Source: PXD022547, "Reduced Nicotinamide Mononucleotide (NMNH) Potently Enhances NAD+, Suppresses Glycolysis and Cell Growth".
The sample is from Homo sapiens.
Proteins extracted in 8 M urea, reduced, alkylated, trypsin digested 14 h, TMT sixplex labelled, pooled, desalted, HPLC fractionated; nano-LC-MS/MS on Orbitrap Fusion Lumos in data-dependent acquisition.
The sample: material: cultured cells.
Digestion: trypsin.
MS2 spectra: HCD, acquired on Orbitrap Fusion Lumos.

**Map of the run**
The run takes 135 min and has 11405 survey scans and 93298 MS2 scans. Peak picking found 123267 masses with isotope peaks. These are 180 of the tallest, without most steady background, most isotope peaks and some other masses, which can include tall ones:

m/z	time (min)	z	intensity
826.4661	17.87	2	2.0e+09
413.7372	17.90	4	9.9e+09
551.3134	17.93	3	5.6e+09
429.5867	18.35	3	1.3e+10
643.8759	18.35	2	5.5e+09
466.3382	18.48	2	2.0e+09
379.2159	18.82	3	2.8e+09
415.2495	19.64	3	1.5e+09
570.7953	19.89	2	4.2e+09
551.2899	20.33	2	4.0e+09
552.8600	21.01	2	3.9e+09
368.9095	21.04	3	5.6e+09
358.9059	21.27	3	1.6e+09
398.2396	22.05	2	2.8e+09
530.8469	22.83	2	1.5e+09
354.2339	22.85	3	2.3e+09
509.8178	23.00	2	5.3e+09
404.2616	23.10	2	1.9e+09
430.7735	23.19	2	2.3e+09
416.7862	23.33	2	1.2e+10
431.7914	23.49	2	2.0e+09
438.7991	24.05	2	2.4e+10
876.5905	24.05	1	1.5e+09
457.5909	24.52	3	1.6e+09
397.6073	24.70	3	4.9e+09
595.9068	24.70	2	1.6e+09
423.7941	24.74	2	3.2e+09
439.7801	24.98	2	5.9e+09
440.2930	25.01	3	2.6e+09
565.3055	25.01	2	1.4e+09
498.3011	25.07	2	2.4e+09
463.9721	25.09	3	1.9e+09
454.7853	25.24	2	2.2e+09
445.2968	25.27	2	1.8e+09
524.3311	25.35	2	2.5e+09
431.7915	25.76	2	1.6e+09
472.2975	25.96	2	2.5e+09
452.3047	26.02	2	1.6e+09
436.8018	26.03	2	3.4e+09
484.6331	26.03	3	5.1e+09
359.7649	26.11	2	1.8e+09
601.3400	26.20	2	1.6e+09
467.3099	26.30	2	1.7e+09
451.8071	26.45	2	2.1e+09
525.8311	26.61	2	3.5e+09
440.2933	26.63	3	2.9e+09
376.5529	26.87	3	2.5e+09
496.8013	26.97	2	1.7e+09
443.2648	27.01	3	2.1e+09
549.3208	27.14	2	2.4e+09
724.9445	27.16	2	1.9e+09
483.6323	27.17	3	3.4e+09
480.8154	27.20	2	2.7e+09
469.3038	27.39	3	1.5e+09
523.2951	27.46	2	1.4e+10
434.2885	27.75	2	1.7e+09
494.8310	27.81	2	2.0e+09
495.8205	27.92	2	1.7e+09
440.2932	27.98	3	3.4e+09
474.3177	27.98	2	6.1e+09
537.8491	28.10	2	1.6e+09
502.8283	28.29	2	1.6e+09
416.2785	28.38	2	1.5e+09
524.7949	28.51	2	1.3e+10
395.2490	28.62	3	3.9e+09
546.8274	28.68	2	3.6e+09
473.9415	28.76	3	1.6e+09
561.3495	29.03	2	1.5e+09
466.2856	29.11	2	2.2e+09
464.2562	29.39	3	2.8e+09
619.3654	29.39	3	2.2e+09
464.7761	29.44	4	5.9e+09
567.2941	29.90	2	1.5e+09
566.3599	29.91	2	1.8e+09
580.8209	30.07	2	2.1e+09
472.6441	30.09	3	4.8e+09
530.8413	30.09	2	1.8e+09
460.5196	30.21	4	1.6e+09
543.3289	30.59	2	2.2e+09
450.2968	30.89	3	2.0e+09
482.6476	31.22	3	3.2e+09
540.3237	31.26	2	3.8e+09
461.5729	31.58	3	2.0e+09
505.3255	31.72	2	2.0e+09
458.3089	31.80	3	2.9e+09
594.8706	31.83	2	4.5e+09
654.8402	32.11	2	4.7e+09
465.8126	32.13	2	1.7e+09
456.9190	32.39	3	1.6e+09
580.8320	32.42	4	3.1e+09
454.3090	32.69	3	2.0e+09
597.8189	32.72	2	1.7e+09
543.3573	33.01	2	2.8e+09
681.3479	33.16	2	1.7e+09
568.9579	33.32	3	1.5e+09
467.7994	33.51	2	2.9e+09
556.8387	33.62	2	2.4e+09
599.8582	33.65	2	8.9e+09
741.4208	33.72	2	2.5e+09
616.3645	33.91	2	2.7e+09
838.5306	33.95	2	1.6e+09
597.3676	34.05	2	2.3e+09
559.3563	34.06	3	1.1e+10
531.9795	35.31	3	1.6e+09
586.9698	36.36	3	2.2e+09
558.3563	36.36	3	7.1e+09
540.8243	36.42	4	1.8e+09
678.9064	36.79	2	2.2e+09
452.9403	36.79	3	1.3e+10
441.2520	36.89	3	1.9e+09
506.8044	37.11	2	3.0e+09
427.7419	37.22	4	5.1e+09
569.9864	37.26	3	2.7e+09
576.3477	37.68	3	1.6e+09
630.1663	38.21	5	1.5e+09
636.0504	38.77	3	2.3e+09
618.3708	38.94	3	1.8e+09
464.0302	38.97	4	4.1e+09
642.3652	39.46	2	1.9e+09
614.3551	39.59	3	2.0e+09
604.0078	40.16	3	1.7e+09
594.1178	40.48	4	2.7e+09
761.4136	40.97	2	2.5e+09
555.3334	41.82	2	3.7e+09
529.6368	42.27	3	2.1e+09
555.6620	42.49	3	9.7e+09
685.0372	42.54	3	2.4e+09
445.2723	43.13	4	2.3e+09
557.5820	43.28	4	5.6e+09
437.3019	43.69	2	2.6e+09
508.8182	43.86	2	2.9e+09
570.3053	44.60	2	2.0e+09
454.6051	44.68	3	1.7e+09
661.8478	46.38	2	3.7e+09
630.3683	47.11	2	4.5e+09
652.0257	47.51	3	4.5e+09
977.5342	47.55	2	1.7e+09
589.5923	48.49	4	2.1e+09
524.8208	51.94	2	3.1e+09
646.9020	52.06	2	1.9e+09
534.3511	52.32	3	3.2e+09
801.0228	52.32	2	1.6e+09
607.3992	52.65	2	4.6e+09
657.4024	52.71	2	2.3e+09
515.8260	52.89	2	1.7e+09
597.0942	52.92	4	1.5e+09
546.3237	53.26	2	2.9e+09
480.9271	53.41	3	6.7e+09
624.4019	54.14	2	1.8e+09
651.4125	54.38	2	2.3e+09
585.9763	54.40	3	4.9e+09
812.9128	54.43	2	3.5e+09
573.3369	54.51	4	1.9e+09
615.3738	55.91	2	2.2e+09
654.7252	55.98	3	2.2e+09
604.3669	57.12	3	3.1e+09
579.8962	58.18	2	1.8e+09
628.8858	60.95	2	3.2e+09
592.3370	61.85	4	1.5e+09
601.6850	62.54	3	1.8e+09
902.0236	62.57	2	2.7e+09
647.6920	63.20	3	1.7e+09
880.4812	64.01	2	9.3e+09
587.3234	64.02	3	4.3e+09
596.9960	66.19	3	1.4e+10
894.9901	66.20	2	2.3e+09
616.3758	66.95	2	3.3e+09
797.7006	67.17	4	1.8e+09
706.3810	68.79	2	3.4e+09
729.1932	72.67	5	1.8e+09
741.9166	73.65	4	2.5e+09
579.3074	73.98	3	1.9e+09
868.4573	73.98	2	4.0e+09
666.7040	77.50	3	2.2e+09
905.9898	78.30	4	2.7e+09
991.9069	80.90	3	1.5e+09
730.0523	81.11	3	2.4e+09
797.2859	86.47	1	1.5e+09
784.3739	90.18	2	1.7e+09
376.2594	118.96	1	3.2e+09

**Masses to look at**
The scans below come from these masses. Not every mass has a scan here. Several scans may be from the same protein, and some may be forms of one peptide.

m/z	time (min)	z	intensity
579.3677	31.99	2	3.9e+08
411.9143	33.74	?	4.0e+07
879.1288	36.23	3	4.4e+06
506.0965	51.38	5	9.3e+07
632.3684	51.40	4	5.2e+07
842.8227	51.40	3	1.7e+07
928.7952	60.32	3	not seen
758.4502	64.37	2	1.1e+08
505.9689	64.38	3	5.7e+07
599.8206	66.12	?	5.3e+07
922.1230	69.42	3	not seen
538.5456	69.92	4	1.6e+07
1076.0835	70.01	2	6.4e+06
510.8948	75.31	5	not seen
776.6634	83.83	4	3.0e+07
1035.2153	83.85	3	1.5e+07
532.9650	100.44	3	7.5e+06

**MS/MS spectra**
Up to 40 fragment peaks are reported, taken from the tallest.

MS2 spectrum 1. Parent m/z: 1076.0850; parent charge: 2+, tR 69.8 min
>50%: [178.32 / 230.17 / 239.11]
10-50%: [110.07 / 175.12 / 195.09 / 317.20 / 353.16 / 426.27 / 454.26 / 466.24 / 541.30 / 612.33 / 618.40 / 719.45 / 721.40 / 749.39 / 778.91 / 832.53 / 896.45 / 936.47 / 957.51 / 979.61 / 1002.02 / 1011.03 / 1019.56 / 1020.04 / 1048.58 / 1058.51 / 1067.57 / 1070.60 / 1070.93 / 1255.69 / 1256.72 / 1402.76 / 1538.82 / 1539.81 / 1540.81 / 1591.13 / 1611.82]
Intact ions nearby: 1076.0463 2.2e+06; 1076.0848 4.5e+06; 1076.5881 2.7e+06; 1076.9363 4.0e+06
Peaks accounted for: 618.40 [y3 +K(+229.16)EL], 719.45 [y4 +T], 832.53 [y5 +L], 979.61 [y6 +F], 1402.76 [y9 +FFE], 317.20 [b1 +(+229.16)-S], 454.26 [b2 +H], 541.30 [b3 +S], 612.33 [b4 +A], 749.39 [b5 +H], 896.45 [b6 +F], 1002.02 [b13-NH3 2+], 426.27 [a2], 721.40 [a5], 1067.57 [parent-NH3 2+], 110.07 [immonium H], 230.17 [intact tag]
Possible identities:
  (+229.16)-SHSAHFFEFLTK(+229.16)EL [99%]

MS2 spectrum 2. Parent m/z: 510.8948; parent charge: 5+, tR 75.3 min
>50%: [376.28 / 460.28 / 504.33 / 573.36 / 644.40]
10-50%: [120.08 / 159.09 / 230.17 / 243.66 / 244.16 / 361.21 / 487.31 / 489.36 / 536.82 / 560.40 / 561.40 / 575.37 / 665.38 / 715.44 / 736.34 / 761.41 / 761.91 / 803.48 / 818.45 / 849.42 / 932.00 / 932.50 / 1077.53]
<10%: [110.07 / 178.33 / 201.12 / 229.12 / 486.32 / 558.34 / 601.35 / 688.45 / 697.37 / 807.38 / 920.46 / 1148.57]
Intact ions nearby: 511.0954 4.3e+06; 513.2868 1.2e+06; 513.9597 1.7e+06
Peaks accounted for: 376.28 [y1 +K(+229.16)], 504.33 [y2 +Q], 575.37 [y3 +A], 688.45 [y4 +L], 803.48 [y5 +D], 361.21 [b1 +(+229.16)-M], 460.28 [b2 +V], 573.36 [b3 +L], 644.40 [b4 +A], 715.44 [b5 +A], 697.37 [b12 2+], 761.41 [b13 2+ +Q], 932.00 [b16 2+ +LLD], 486.32 [y2-H2O], 487.31 [y2-NH3], 244.16 [y2-NH3 2+], 558.34 [y3-NH3], 201.12 [int. VE-CO], 229.12 [int. VE], 110.07 [immonium H], 230.17 [intact tag], 761.91 [b13 2+ isotope], 932.50 [b16 2+ isotope]
Possible identities:
  (+229.16)-MVLAAAGGVEHQQLLDLAQK(+229.16) [99%]

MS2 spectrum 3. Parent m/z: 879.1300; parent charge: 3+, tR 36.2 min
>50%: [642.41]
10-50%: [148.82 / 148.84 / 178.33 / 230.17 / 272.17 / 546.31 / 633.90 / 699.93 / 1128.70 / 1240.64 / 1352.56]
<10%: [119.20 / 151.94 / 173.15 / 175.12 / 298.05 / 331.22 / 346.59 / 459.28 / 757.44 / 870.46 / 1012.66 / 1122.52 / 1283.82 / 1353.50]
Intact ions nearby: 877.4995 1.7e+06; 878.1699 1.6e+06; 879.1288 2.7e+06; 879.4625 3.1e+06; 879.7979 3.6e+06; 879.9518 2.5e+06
Peaks accounted for: 175.12 [y1 +R], 272.17 [y2 +P], 1283.82 [y7], 642.41 [y7 2+], 699.93 [y8 2+ +D], 757.44 [y9 2+ +D], 331.22 [b1 +(+229.16)-T], 459.28 [b2 +Q], 546.31 [b3 +S], 1122.52 [b8], 1352.56 [b10 +DD], 633.90 [y7-NH3 2+], 1012.66 [int. PAK(+229.16)K(+229.16)E], 230.17 [intact tag]
Possible identities:
  (+229.16)-TQSPC(+57.02)FGDDDPAK(+229.16)K(+229.16)EPR [99%]

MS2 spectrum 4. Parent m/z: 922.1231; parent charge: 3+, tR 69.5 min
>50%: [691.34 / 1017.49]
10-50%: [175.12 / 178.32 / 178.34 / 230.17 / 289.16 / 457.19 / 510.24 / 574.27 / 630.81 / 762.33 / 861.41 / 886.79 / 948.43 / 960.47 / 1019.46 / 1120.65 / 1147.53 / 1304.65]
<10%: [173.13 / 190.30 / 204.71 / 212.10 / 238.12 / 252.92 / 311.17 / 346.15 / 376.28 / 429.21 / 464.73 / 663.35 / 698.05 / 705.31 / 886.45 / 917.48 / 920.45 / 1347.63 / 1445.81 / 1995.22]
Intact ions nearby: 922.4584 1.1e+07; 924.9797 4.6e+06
Peaks accounted for: 175.12 [y1 +R], 289.16 [y2 +N], 705.31 [y6], 762.33 [y7 +G], 861.41 [y8 +V], 960.47 [y9 +V], 1017.49 [y10 +G], 1304.65 [y13 +SSI], 691.34 [b5], 948.43 [b7 +PC(+57.02)], 1019.46 [b8 +A], 1147.53 [b9 +Q], 1347.63 [b11 +LS], 663.35 [a5], 457.19 [int. PC(+57.02)AQ], 230.17 [intact tag]
Possible identities:
  (+229.16)-SGSTEPC(+57.02)AQLSISSIGVVGTAEDNR [99%]

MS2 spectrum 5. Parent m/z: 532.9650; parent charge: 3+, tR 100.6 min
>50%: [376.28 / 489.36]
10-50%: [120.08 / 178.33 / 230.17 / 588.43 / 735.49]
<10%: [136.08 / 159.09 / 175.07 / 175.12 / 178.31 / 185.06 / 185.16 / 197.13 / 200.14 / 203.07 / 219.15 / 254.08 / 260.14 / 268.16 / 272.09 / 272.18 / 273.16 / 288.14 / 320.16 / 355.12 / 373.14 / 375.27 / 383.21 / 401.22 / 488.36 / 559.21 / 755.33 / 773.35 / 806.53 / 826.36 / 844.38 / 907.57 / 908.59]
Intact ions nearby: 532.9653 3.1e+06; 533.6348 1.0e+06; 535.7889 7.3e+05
Peaks accounted for: 376.28 [y1 +K(+229.16)], 489.36 [y2 +L], 588.43 [y3 +V], 735.49 [y4 +F], 806.53 [y5 +A], 907.57 [y6 +T], 203.07 [b2 +DS], 185.06 [b2-H2O], 272.09 [b3-H2O], 373.14 [b4-H2O], 559.21 [b5-H2O], 773.35 [b7-H2O], 844.38 [b8-H2O], 175.07 [a2], 260.14 [int. TW-CO], 288.14 [int. TW], 383.21 [int. TWL-H2O], 401.22 [int. TWL], 120.08 [immonium F], 159.09 [immonium W], 230.17 [intact tag]
Possible identities:
  DSSTWLTAFVLK(+229.16) [99%]

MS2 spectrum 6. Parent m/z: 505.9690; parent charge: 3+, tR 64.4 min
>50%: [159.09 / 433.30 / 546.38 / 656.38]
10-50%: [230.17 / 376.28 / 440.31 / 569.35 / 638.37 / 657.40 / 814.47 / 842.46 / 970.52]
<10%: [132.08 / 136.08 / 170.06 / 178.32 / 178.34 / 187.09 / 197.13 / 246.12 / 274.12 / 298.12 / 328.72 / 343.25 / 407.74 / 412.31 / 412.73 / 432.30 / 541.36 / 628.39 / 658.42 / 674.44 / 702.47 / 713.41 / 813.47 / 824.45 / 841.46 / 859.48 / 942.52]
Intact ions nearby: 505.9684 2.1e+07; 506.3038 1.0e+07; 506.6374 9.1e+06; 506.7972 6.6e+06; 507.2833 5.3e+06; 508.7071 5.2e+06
Peaks accounted for: 376.28 [y1 +K(+229.16)], 433.30 [y2 +G], 546.38 [y3 +I], 674.44 [y4 +Q], 440.31 [b2 +(+229.16)-PL], 569.35 [b3 +E], 656.38 [b4 +S], 842.46 [b5 +W], 970.52 [b6 +Q], 638.37 [b4-H2O], 824.45 [b5-H2O], 412.31 [a2], 541.36 [a3], 628.39 [a4], 814.47 [a5], 942.52 [a6], 246.12 [int. SW-CO], 274.12 [int. SW], 159.09 [immonium W], 230.17 [intact tag]
Possible identities:
  (+229.16)-PLESWQIGK(+229.16) [99%]

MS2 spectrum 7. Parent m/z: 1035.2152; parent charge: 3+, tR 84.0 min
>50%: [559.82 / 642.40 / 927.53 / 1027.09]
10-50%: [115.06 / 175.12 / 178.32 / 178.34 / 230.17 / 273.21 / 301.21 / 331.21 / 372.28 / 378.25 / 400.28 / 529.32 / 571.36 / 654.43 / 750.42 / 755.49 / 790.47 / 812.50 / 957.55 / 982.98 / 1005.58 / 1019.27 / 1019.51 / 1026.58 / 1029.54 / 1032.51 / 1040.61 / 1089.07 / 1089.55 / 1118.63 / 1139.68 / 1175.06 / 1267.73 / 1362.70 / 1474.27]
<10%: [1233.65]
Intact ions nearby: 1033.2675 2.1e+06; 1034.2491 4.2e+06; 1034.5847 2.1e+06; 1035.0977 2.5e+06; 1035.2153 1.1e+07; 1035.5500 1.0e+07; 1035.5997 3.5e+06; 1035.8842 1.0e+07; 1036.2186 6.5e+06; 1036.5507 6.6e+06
Peaks accounted for: 175.12 [y1 +R], 331.21 [y3 2+ +K(+229.16)E], 790.47 [y4 +E], 1118.63 [y7 +SQI], 559.82 [y7 2+], 1233.65 [y8 +D], 1362.70 [y9 +E], 982.98 [y14 2+], 1032.51 [y15 2+ +V], 1089.07 [y16 2+ +I], 1175.06 [y18 2+ +GD], 301.21 [b1 +(+229.16)-A], 400.28 [b2 +V], 529.32 [b3 +E], 642.40 [b4 +L], 755.49 [b5 +L], 812.50 [b6 +G], 927.53 [b7 +D], 1040.61 [b8 +I], 1139.68 [b9 +V], 1267.73 [b10 +Q], 273.21 [a1], 372.28 [a2], 1029.54 [parent-NH3 3+], 230.17 [intact tag]
Possible identities:
  (+229.16)-AVELLGDIVQNC(+57.02)SLEDSQIEK(+229.16)ER [99%]

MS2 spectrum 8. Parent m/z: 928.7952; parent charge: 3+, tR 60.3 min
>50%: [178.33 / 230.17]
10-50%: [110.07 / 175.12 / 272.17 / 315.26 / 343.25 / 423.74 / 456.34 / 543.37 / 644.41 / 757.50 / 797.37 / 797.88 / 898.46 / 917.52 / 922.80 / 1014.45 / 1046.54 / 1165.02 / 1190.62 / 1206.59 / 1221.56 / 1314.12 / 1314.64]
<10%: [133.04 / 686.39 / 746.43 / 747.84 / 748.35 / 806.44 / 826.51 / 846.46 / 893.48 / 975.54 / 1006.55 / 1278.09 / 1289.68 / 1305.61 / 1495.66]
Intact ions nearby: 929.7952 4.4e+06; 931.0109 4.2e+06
Peaks accounted for: 175.12 [y1 +R], 272.17 [y2 +P], 423.74 [y5 2+ +GK(+229.16)C(+57.02)], 1046.54 [y7 +AE], 1206.59 [y8 +C(+57.02)], 1495.66 [y10 +C(+57.02)Q(+0.98)], 748.35 [y10 2+], 797.88 [y11 2+ +V], 343.25 [b1 +(+229.16)-L], 456.34 [b2 +L], 315.26 [a1], 133.04 [immonium C(cam)], 230.17 [intact tag]
Possible identities:
  (+229.16)-LLATLC(+57.02)SAEVC(+57.02)Q(+0.98)C(+57.02)AEGK(+229.16)C(+57.02)PR picked at isotope +2 [75%]
  (+229.16)-LLATLC(+57.02)SAEVC(+57.02)QC(+57.02)AEGK(+229.16)C(+57.02)PR picked at isotope +3 [15%]

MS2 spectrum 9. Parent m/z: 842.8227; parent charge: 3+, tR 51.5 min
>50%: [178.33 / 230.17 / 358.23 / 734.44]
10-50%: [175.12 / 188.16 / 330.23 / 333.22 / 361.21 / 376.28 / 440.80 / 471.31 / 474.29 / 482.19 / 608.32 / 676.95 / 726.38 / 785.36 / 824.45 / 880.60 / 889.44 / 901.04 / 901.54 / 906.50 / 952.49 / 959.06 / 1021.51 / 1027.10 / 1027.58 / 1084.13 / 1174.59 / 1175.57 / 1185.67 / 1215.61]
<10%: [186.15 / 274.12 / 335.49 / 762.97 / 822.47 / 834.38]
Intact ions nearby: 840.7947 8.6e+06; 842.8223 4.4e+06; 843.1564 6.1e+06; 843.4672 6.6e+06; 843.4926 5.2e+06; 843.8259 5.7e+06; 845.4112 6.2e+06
Peaks accounted for: 376.28 [y1 +K(+229.16)], 880.60 [y3 +FK(+229.16)], 440.80 [y3 2+], 676.95 [y5 2+ +K(+229.16)D], 762.97 [y7 2+ +GD], 901.04 [y9 2+ +YI], 1027.10 [y11 2+ +HD], 361.21 [b1 +(+229.16)-M], 474.29 [b2 +L], 726.38 [b4 +HD], 889.44 [b5 +Y], 1174.59 [b8 +IGD], 333.22 [a1], 230.17 [intact tag], 901.54 [y9 2+ isotope]
Possible identities:
  (+229.16)-MLHDYIGDK(+229.16)DFK(+229.16)K(+229.16) [99%]

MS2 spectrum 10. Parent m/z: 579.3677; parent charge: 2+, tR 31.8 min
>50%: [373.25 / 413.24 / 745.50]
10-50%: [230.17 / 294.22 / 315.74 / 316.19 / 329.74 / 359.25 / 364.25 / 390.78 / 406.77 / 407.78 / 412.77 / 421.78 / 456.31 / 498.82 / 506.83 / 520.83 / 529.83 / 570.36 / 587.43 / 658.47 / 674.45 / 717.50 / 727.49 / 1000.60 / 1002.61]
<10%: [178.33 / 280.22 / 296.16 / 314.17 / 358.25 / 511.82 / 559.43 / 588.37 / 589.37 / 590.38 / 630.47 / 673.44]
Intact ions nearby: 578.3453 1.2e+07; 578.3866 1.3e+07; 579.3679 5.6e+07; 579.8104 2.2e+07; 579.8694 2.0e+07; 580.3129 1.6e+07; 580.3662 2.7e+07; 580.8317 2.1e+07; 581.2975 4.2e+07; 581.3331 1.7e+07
Peaks accounted for: 316.19 [y3 +PTV], 413.24 [y4 +P], 587.43 [b1 +(+229.16)-K(+229.16)], 658.47 [b2 +A], 745.50 [b3 +S], 421.78 [b4 2+ +P], 520.83 [b6 2+ +PT], 727.49 [b3-H2O], 412.77 [b4-H2O 2+], 511.82 [b6-H2O 2+], 559.43 [a1], 630.47 [a2], 717.50 [a3], 570.36 [parent-H2O 2+], 296.16 [int. PPT], 230.17 [intact tag]
Possible identities:
  (+229.16)-K(+229.16)ASPPTV [98%]

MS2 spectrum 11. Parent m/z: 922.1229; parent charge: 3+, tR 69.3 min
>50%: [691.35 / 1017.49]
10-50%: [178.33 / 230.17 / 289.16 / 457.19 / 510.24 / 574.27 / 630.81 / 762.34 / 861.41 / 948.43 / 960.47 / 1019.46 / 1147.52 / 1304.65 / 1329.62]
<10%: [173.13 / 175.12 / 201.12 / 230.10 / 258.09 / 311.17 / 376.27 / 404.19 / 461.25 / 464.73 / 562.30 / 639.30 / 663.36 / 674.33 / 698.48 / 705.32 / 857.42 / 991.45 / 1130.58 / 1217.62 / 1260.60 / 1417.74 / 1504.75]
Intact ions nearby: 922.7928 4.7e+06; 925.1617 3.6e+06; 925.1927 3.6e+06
Same precursor as scan 4 and at about the same time. Recurring here: that scan's y1, y2, y6, y7, y8, y9, y10 and y13.
Peaks accounted for: 175.12 [y1 +R], 289.16 [y2 +N], 404.19 [y3 +D], 705.32 [y6 +TAE], 762.34 [y7 +G], 861.41 [y8 +V], 960.47 [y9 +V], 1017.49 [y10 +G], 1130.58 [y11 +I], 1217.62 [y12 +S], 1304.65 [y13 +S], 1504.75 [y15 +SI], 461.25 [b3 +(+229.16)-SGS], 562.30 [b4 +T], 691.35 [b5 +E], 948.43 [b7 +PC(+57.02)], 1019.46 [b8 +A], 1147.52 [b9 +Q], 1260.60 [b10 +L], 1329.62 [b11-H2O], 173.13 [int. LS-CO], 201.12 [int. LS], 230.10 [int. PC(+57.02)-CO], 258.09 [int. PC(+57.02)], 457.19 [int. PC(+57.02)AQ], 230.17 [intact tag]
Possible identities:
  (+229.16)-SGSTEPC(+57.02)AQLSISSIGVVGTAEDNR [99%]

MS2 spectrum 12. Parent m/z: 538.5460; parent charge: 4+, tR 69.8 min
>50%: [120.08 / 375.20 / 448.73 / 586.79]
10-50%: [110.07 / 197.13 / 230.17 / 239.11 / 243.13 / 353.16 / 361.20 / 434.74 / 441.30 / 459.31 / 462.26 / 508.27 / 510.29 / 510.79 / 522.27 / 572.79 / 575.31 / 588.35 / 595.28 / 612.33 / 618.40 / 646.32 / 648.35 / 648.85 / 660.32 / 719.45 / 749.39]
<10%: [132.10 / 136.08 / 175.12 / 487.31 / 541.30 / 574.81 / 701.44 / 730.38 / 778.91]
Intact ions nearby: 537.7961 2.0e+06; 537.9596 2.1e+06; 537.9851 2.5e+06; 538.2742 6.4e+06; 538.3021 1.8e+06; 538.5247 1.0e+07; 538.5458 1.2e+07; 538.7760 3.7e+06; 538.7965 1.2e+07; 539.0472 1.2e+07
The same neutral mass as scan 1, in a different charge state and at about the same time. The peaks in common include that scan's b3, b4, b5, y3 and y4.
Peaks accounted for: 132.10 [y1 +L], 618.40 [y3 +K(+229.16)E], 719.45 [y4 +T], 541.30 [b3 +(+229.16)-SHS], 612.33 [b4 +A], 749.39 [b5 +H], 375.20 [b5 2+], 448.73 [b6 2+ +F], 522.27 [b7 2+ +F], 586.79 [b8 2+ +E], 660.32 [b9 2+ +F], 243.13 [y2-H2O], 701.44 [y4-H2O], 441.30 [int. TK(+229.16)-H2O], 459.31 [int. TK(+229.16)], 487.31 [int. K(+229.16)E], 588.35 [int. TK(+229.16)E], 110.07 [immonium H], 120.08 [immonium F], 230.17 [intact tag]
Possible identities:
  (+229.16)-SHSAHFFEFLTK(+229.16)EL [99%]

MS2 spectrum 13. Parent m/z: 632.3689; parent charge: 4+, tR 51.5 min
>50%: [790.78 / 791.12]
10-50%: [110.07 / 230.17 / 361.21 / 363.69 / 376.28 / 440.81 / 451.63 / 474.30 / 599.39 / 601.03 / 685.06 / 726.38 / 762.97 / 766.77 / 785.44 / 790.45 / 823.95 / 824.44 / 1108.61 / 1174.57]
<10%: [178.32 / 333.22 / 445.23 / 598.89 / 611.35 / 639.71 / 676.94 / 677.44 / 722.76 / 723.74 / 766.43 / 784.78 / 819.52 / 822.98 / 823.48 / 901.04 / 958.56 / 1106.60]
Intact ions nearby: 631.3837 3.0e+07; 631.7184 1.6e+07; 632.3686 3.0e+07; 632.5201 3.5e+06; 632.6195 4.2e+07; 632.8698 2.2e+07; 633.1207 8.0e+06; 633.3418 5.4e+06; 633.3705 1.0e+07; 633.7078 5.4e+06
Same neutral mass as scan 9, in a different charge state and at about the same time. Recurring here: scan 9's b2, b4, b8, y1, y3 2+, y5 2+, y7 2+ and y9 2+.
Peaks accounted for: 376.28 [y1 +K(+229.16)], 440.81 [y3 2+ +FK(+229.16)], 676.94 [y5 2+ +K(+229.16)D], 451.63 [y5 3+], 762.97 [y7 2+ +GD], 819.52 [y8 2+ +I], 901.04 [y9 2+ +Y], 601.03 [y9 3+], 958.56 [y10 2+ +D], 685.06 [y11 3+ +H], 722.76 [y12 3+ +L], 361.21 [b1 +(+229.16)-M], 474.30 [b2 +L], 611.35 [b3 +H], 726.38 [b4 +D], 363.69 [b4 2+], 445.23 [b5 2+ +Y], 1174.57 [b8 +IGD], 333.22 [a1], 110.07 [immonium H], 230.17 [intact tag], 677.44 [y5 2+ isotope]
Possible identities:
  (+229.16)-MLHDYIGDK(+229.16)DFK(+229.16)K(+229.16) [99%]

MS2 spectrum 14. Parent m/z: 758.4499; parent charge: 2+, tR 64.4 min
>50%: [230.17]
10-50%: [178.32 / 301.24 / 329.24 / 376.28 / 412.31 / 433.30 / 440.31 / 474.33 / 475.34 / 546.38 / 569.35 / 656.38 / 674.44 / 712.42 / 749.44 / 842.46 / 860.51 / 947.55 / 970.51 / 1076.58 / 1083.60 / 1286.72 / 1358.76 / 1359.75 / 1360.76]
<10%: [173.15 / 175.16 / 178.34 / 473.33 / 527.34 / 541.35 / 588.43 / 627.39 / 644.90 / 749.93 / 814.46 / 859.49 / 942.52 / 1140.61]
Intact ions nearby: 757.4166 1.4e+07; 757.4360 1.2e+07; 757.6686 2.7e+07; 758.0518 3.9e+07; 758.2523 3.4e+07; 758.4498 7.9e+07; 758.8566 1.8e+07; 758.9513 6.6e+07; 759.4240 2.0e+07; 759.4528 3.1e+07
The same neutral mass as scan 6, in a different charge state and at about the same time. Shared peaks include that scan's b3, b4, b5, b6, y1, y2, y3 and y4.
Peaks accounted for: 376.28 [y1 +K(+229.16)], 433.30 [y2 +G], 546.38 [y3 +I], 674.44 [y4 +Q], 860.51 [y5 +W], 947.55 [y6 +S], 1076.58 [y7 +E], 440.31 [b2 +(+229.16)-PL], 569.35 [b3 +E], 656.38 [b4 +S], 842.46 [b5 +W], 970.51 [b6 +Q], 1083.60 [b7 +I], 1140.61 [b8 +G], 412.31 [a2], 541.35 [a3], 814.46 [a5], 942.52 [a6], 749.44 [parent-H2O 2+], 749.93 [parent-NH3 2+], 230.17 [intact tag]
Possible identities:
  (+229.16)-PLESWQIGK(+229.16) [99%]

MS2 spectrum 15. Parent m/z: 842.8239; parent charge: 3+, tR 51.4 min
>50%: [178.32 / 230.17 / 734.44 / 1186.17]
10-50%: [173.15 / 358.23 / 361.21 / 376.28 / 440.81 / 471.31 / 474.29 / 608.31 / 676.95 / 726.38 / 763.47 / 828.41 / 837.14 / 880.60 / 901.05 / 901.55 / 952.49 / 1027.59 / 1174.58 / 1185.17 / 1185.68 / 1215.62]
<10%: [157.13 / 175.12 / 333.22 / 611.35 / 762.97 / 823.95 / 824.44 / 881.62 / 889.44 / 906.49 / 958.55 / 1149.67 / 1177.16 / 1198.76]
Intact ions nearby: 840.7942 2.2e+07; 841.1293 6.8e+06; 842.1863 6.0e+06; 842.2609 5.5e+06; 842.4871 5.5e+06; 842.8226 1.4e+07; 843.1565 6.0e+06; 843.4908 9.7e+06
The same neutral mass as scan 13, in a different charge state and at about the same time. Recurring here: that scan's b3, b4, b8, y1, y3 2+, y5 2+, y7 2+ and y9 2+.
Peaks accounted for: 376.28 [y1 +K(+229.16)], 880.60 [y3 +FK(+229.16)], 440.81 [y3 2+], 676.95 [y5 2+ +K(+229.16)D], 762.97 [y7 2+ +GD], 901.05 [y9 2+ +YI], 361.21 [b1 +(+229.16)-M], 474.29 [b2 +L], 611.35 [b3 +H], 726.38 [b4 +D], 889.44 [b5 +Y], 1174.58 [b8 +IGD], 333.22 [a1], 837.14 [parent-NH3 3+], 230.17 [intact tag], 763.47 [y7 2+ isotope], 901.55 [y9 2+ isotope]
Possible identities:
  (+229.16)-MLHDYIGDK(+229.16)DFK(+229.16)K(+229.16) [99%]

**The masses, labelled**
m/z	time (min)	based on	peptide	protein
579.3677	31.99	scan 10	(+229.16)-K(+229.16)ASPPTV	NPEPPS
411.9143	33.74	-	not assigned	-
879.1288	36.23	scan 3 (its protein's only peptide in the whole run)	(+229.16)-TQSPC(+57.02)FGDDDPAK(+229.16)K(+229.16)EPR	SCRN1 (rests on one peptide)
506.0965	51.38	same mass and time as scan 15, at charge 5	(+229.16)-MLHDYIGDK(+229.16)DFK(+229.16)K(+229.16)	NPEPPS (or a close relative)
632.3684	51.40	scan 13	(+229.16)-MLHDYIGDK(+229.16)DFK(+229.16)K(+229.16)	NPEPPS (or a close relative)
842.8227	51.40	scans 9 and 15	(+229.16)-MLHDYIGDK(+229.16)DFK(+229.16)K(+229.16)	NPEPPS (or a close relative)
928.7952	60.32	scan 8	(+229.16)-LLATLC(+57.02)SAEVC(+57.02)Q(+0.98)C(+57.02)AEGK(+229.16)C(+57.02)PR picked at isotope +2 (uncertain)	C4A (or a close relative)
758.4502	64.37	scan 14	(+229.16)-PLESWQIGK(+229.16)	DDT
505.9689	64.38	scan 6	(+229.16)-PLESWQIGK(+229.16)	DDT
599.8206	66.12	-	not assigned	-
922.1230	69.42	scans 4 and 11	(+229.16)-SGSTEPC(+57.02)AQLSISSIGVVGTAEDNR	DDT (or a close relative)
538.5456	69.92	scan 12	(+229.16)-SHSAHFFEFLTK(+229.16)EL	DDT (or a close relative)
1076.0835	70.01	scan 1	(+229.16)-SHSAHFFEFLTK(+229.16)EL	DDT (or a close relative)
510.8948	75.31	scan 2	(+229.16)-MVLAAAGGVEHQQLLDLAQK(+229.16)	UQCRC1
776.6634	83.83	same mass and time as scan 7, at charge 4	(+229.16)-AVELLGDIVQNC(+57.02)SLEDSQIEK(+229.16)ER	UQCRC1
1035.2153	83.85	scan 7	(+229.16)-AVELLGDIVQNC(+57.02)SLEDSQIEK(+229.16)ER	UQCRC1
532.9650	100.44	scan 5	DSSTWLTAFVLK(+229.16)	C4A

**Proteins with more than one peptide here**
- Scans 1, 4, 6, 11, 12 and 14: 3 peptides of D-dopachrome decarboxylase (DDT, P30046). These scans cover residues 51-89 and 102-110 of its 118 residues. 2 of the peptides could also come from a close relative.
- Scans 2 and 7: 2 peptides of Cytochrome b-c1 complex subunit 1, mitochondrial (UQCRC1, P31930). These scans cover residues 143-165 and 229-248 of its 480 residues.
- Scans 5 and 8: 2 peptides of Complement C4-A (C4A, P0C0L4). These scans cover residues 1073-1084 and 1578-1597 of its 1744 residues. 1 of the peptides could also come from a close relative.
- Scans 9, 10, 13 and 15: 2 peptides of Puromycin-sensitive aminopeptidase (NPEPPS, P55786). These scans cover residues 447-459 and 913-919 of its 919 residues. 1 of the peptides could also come from a close relative.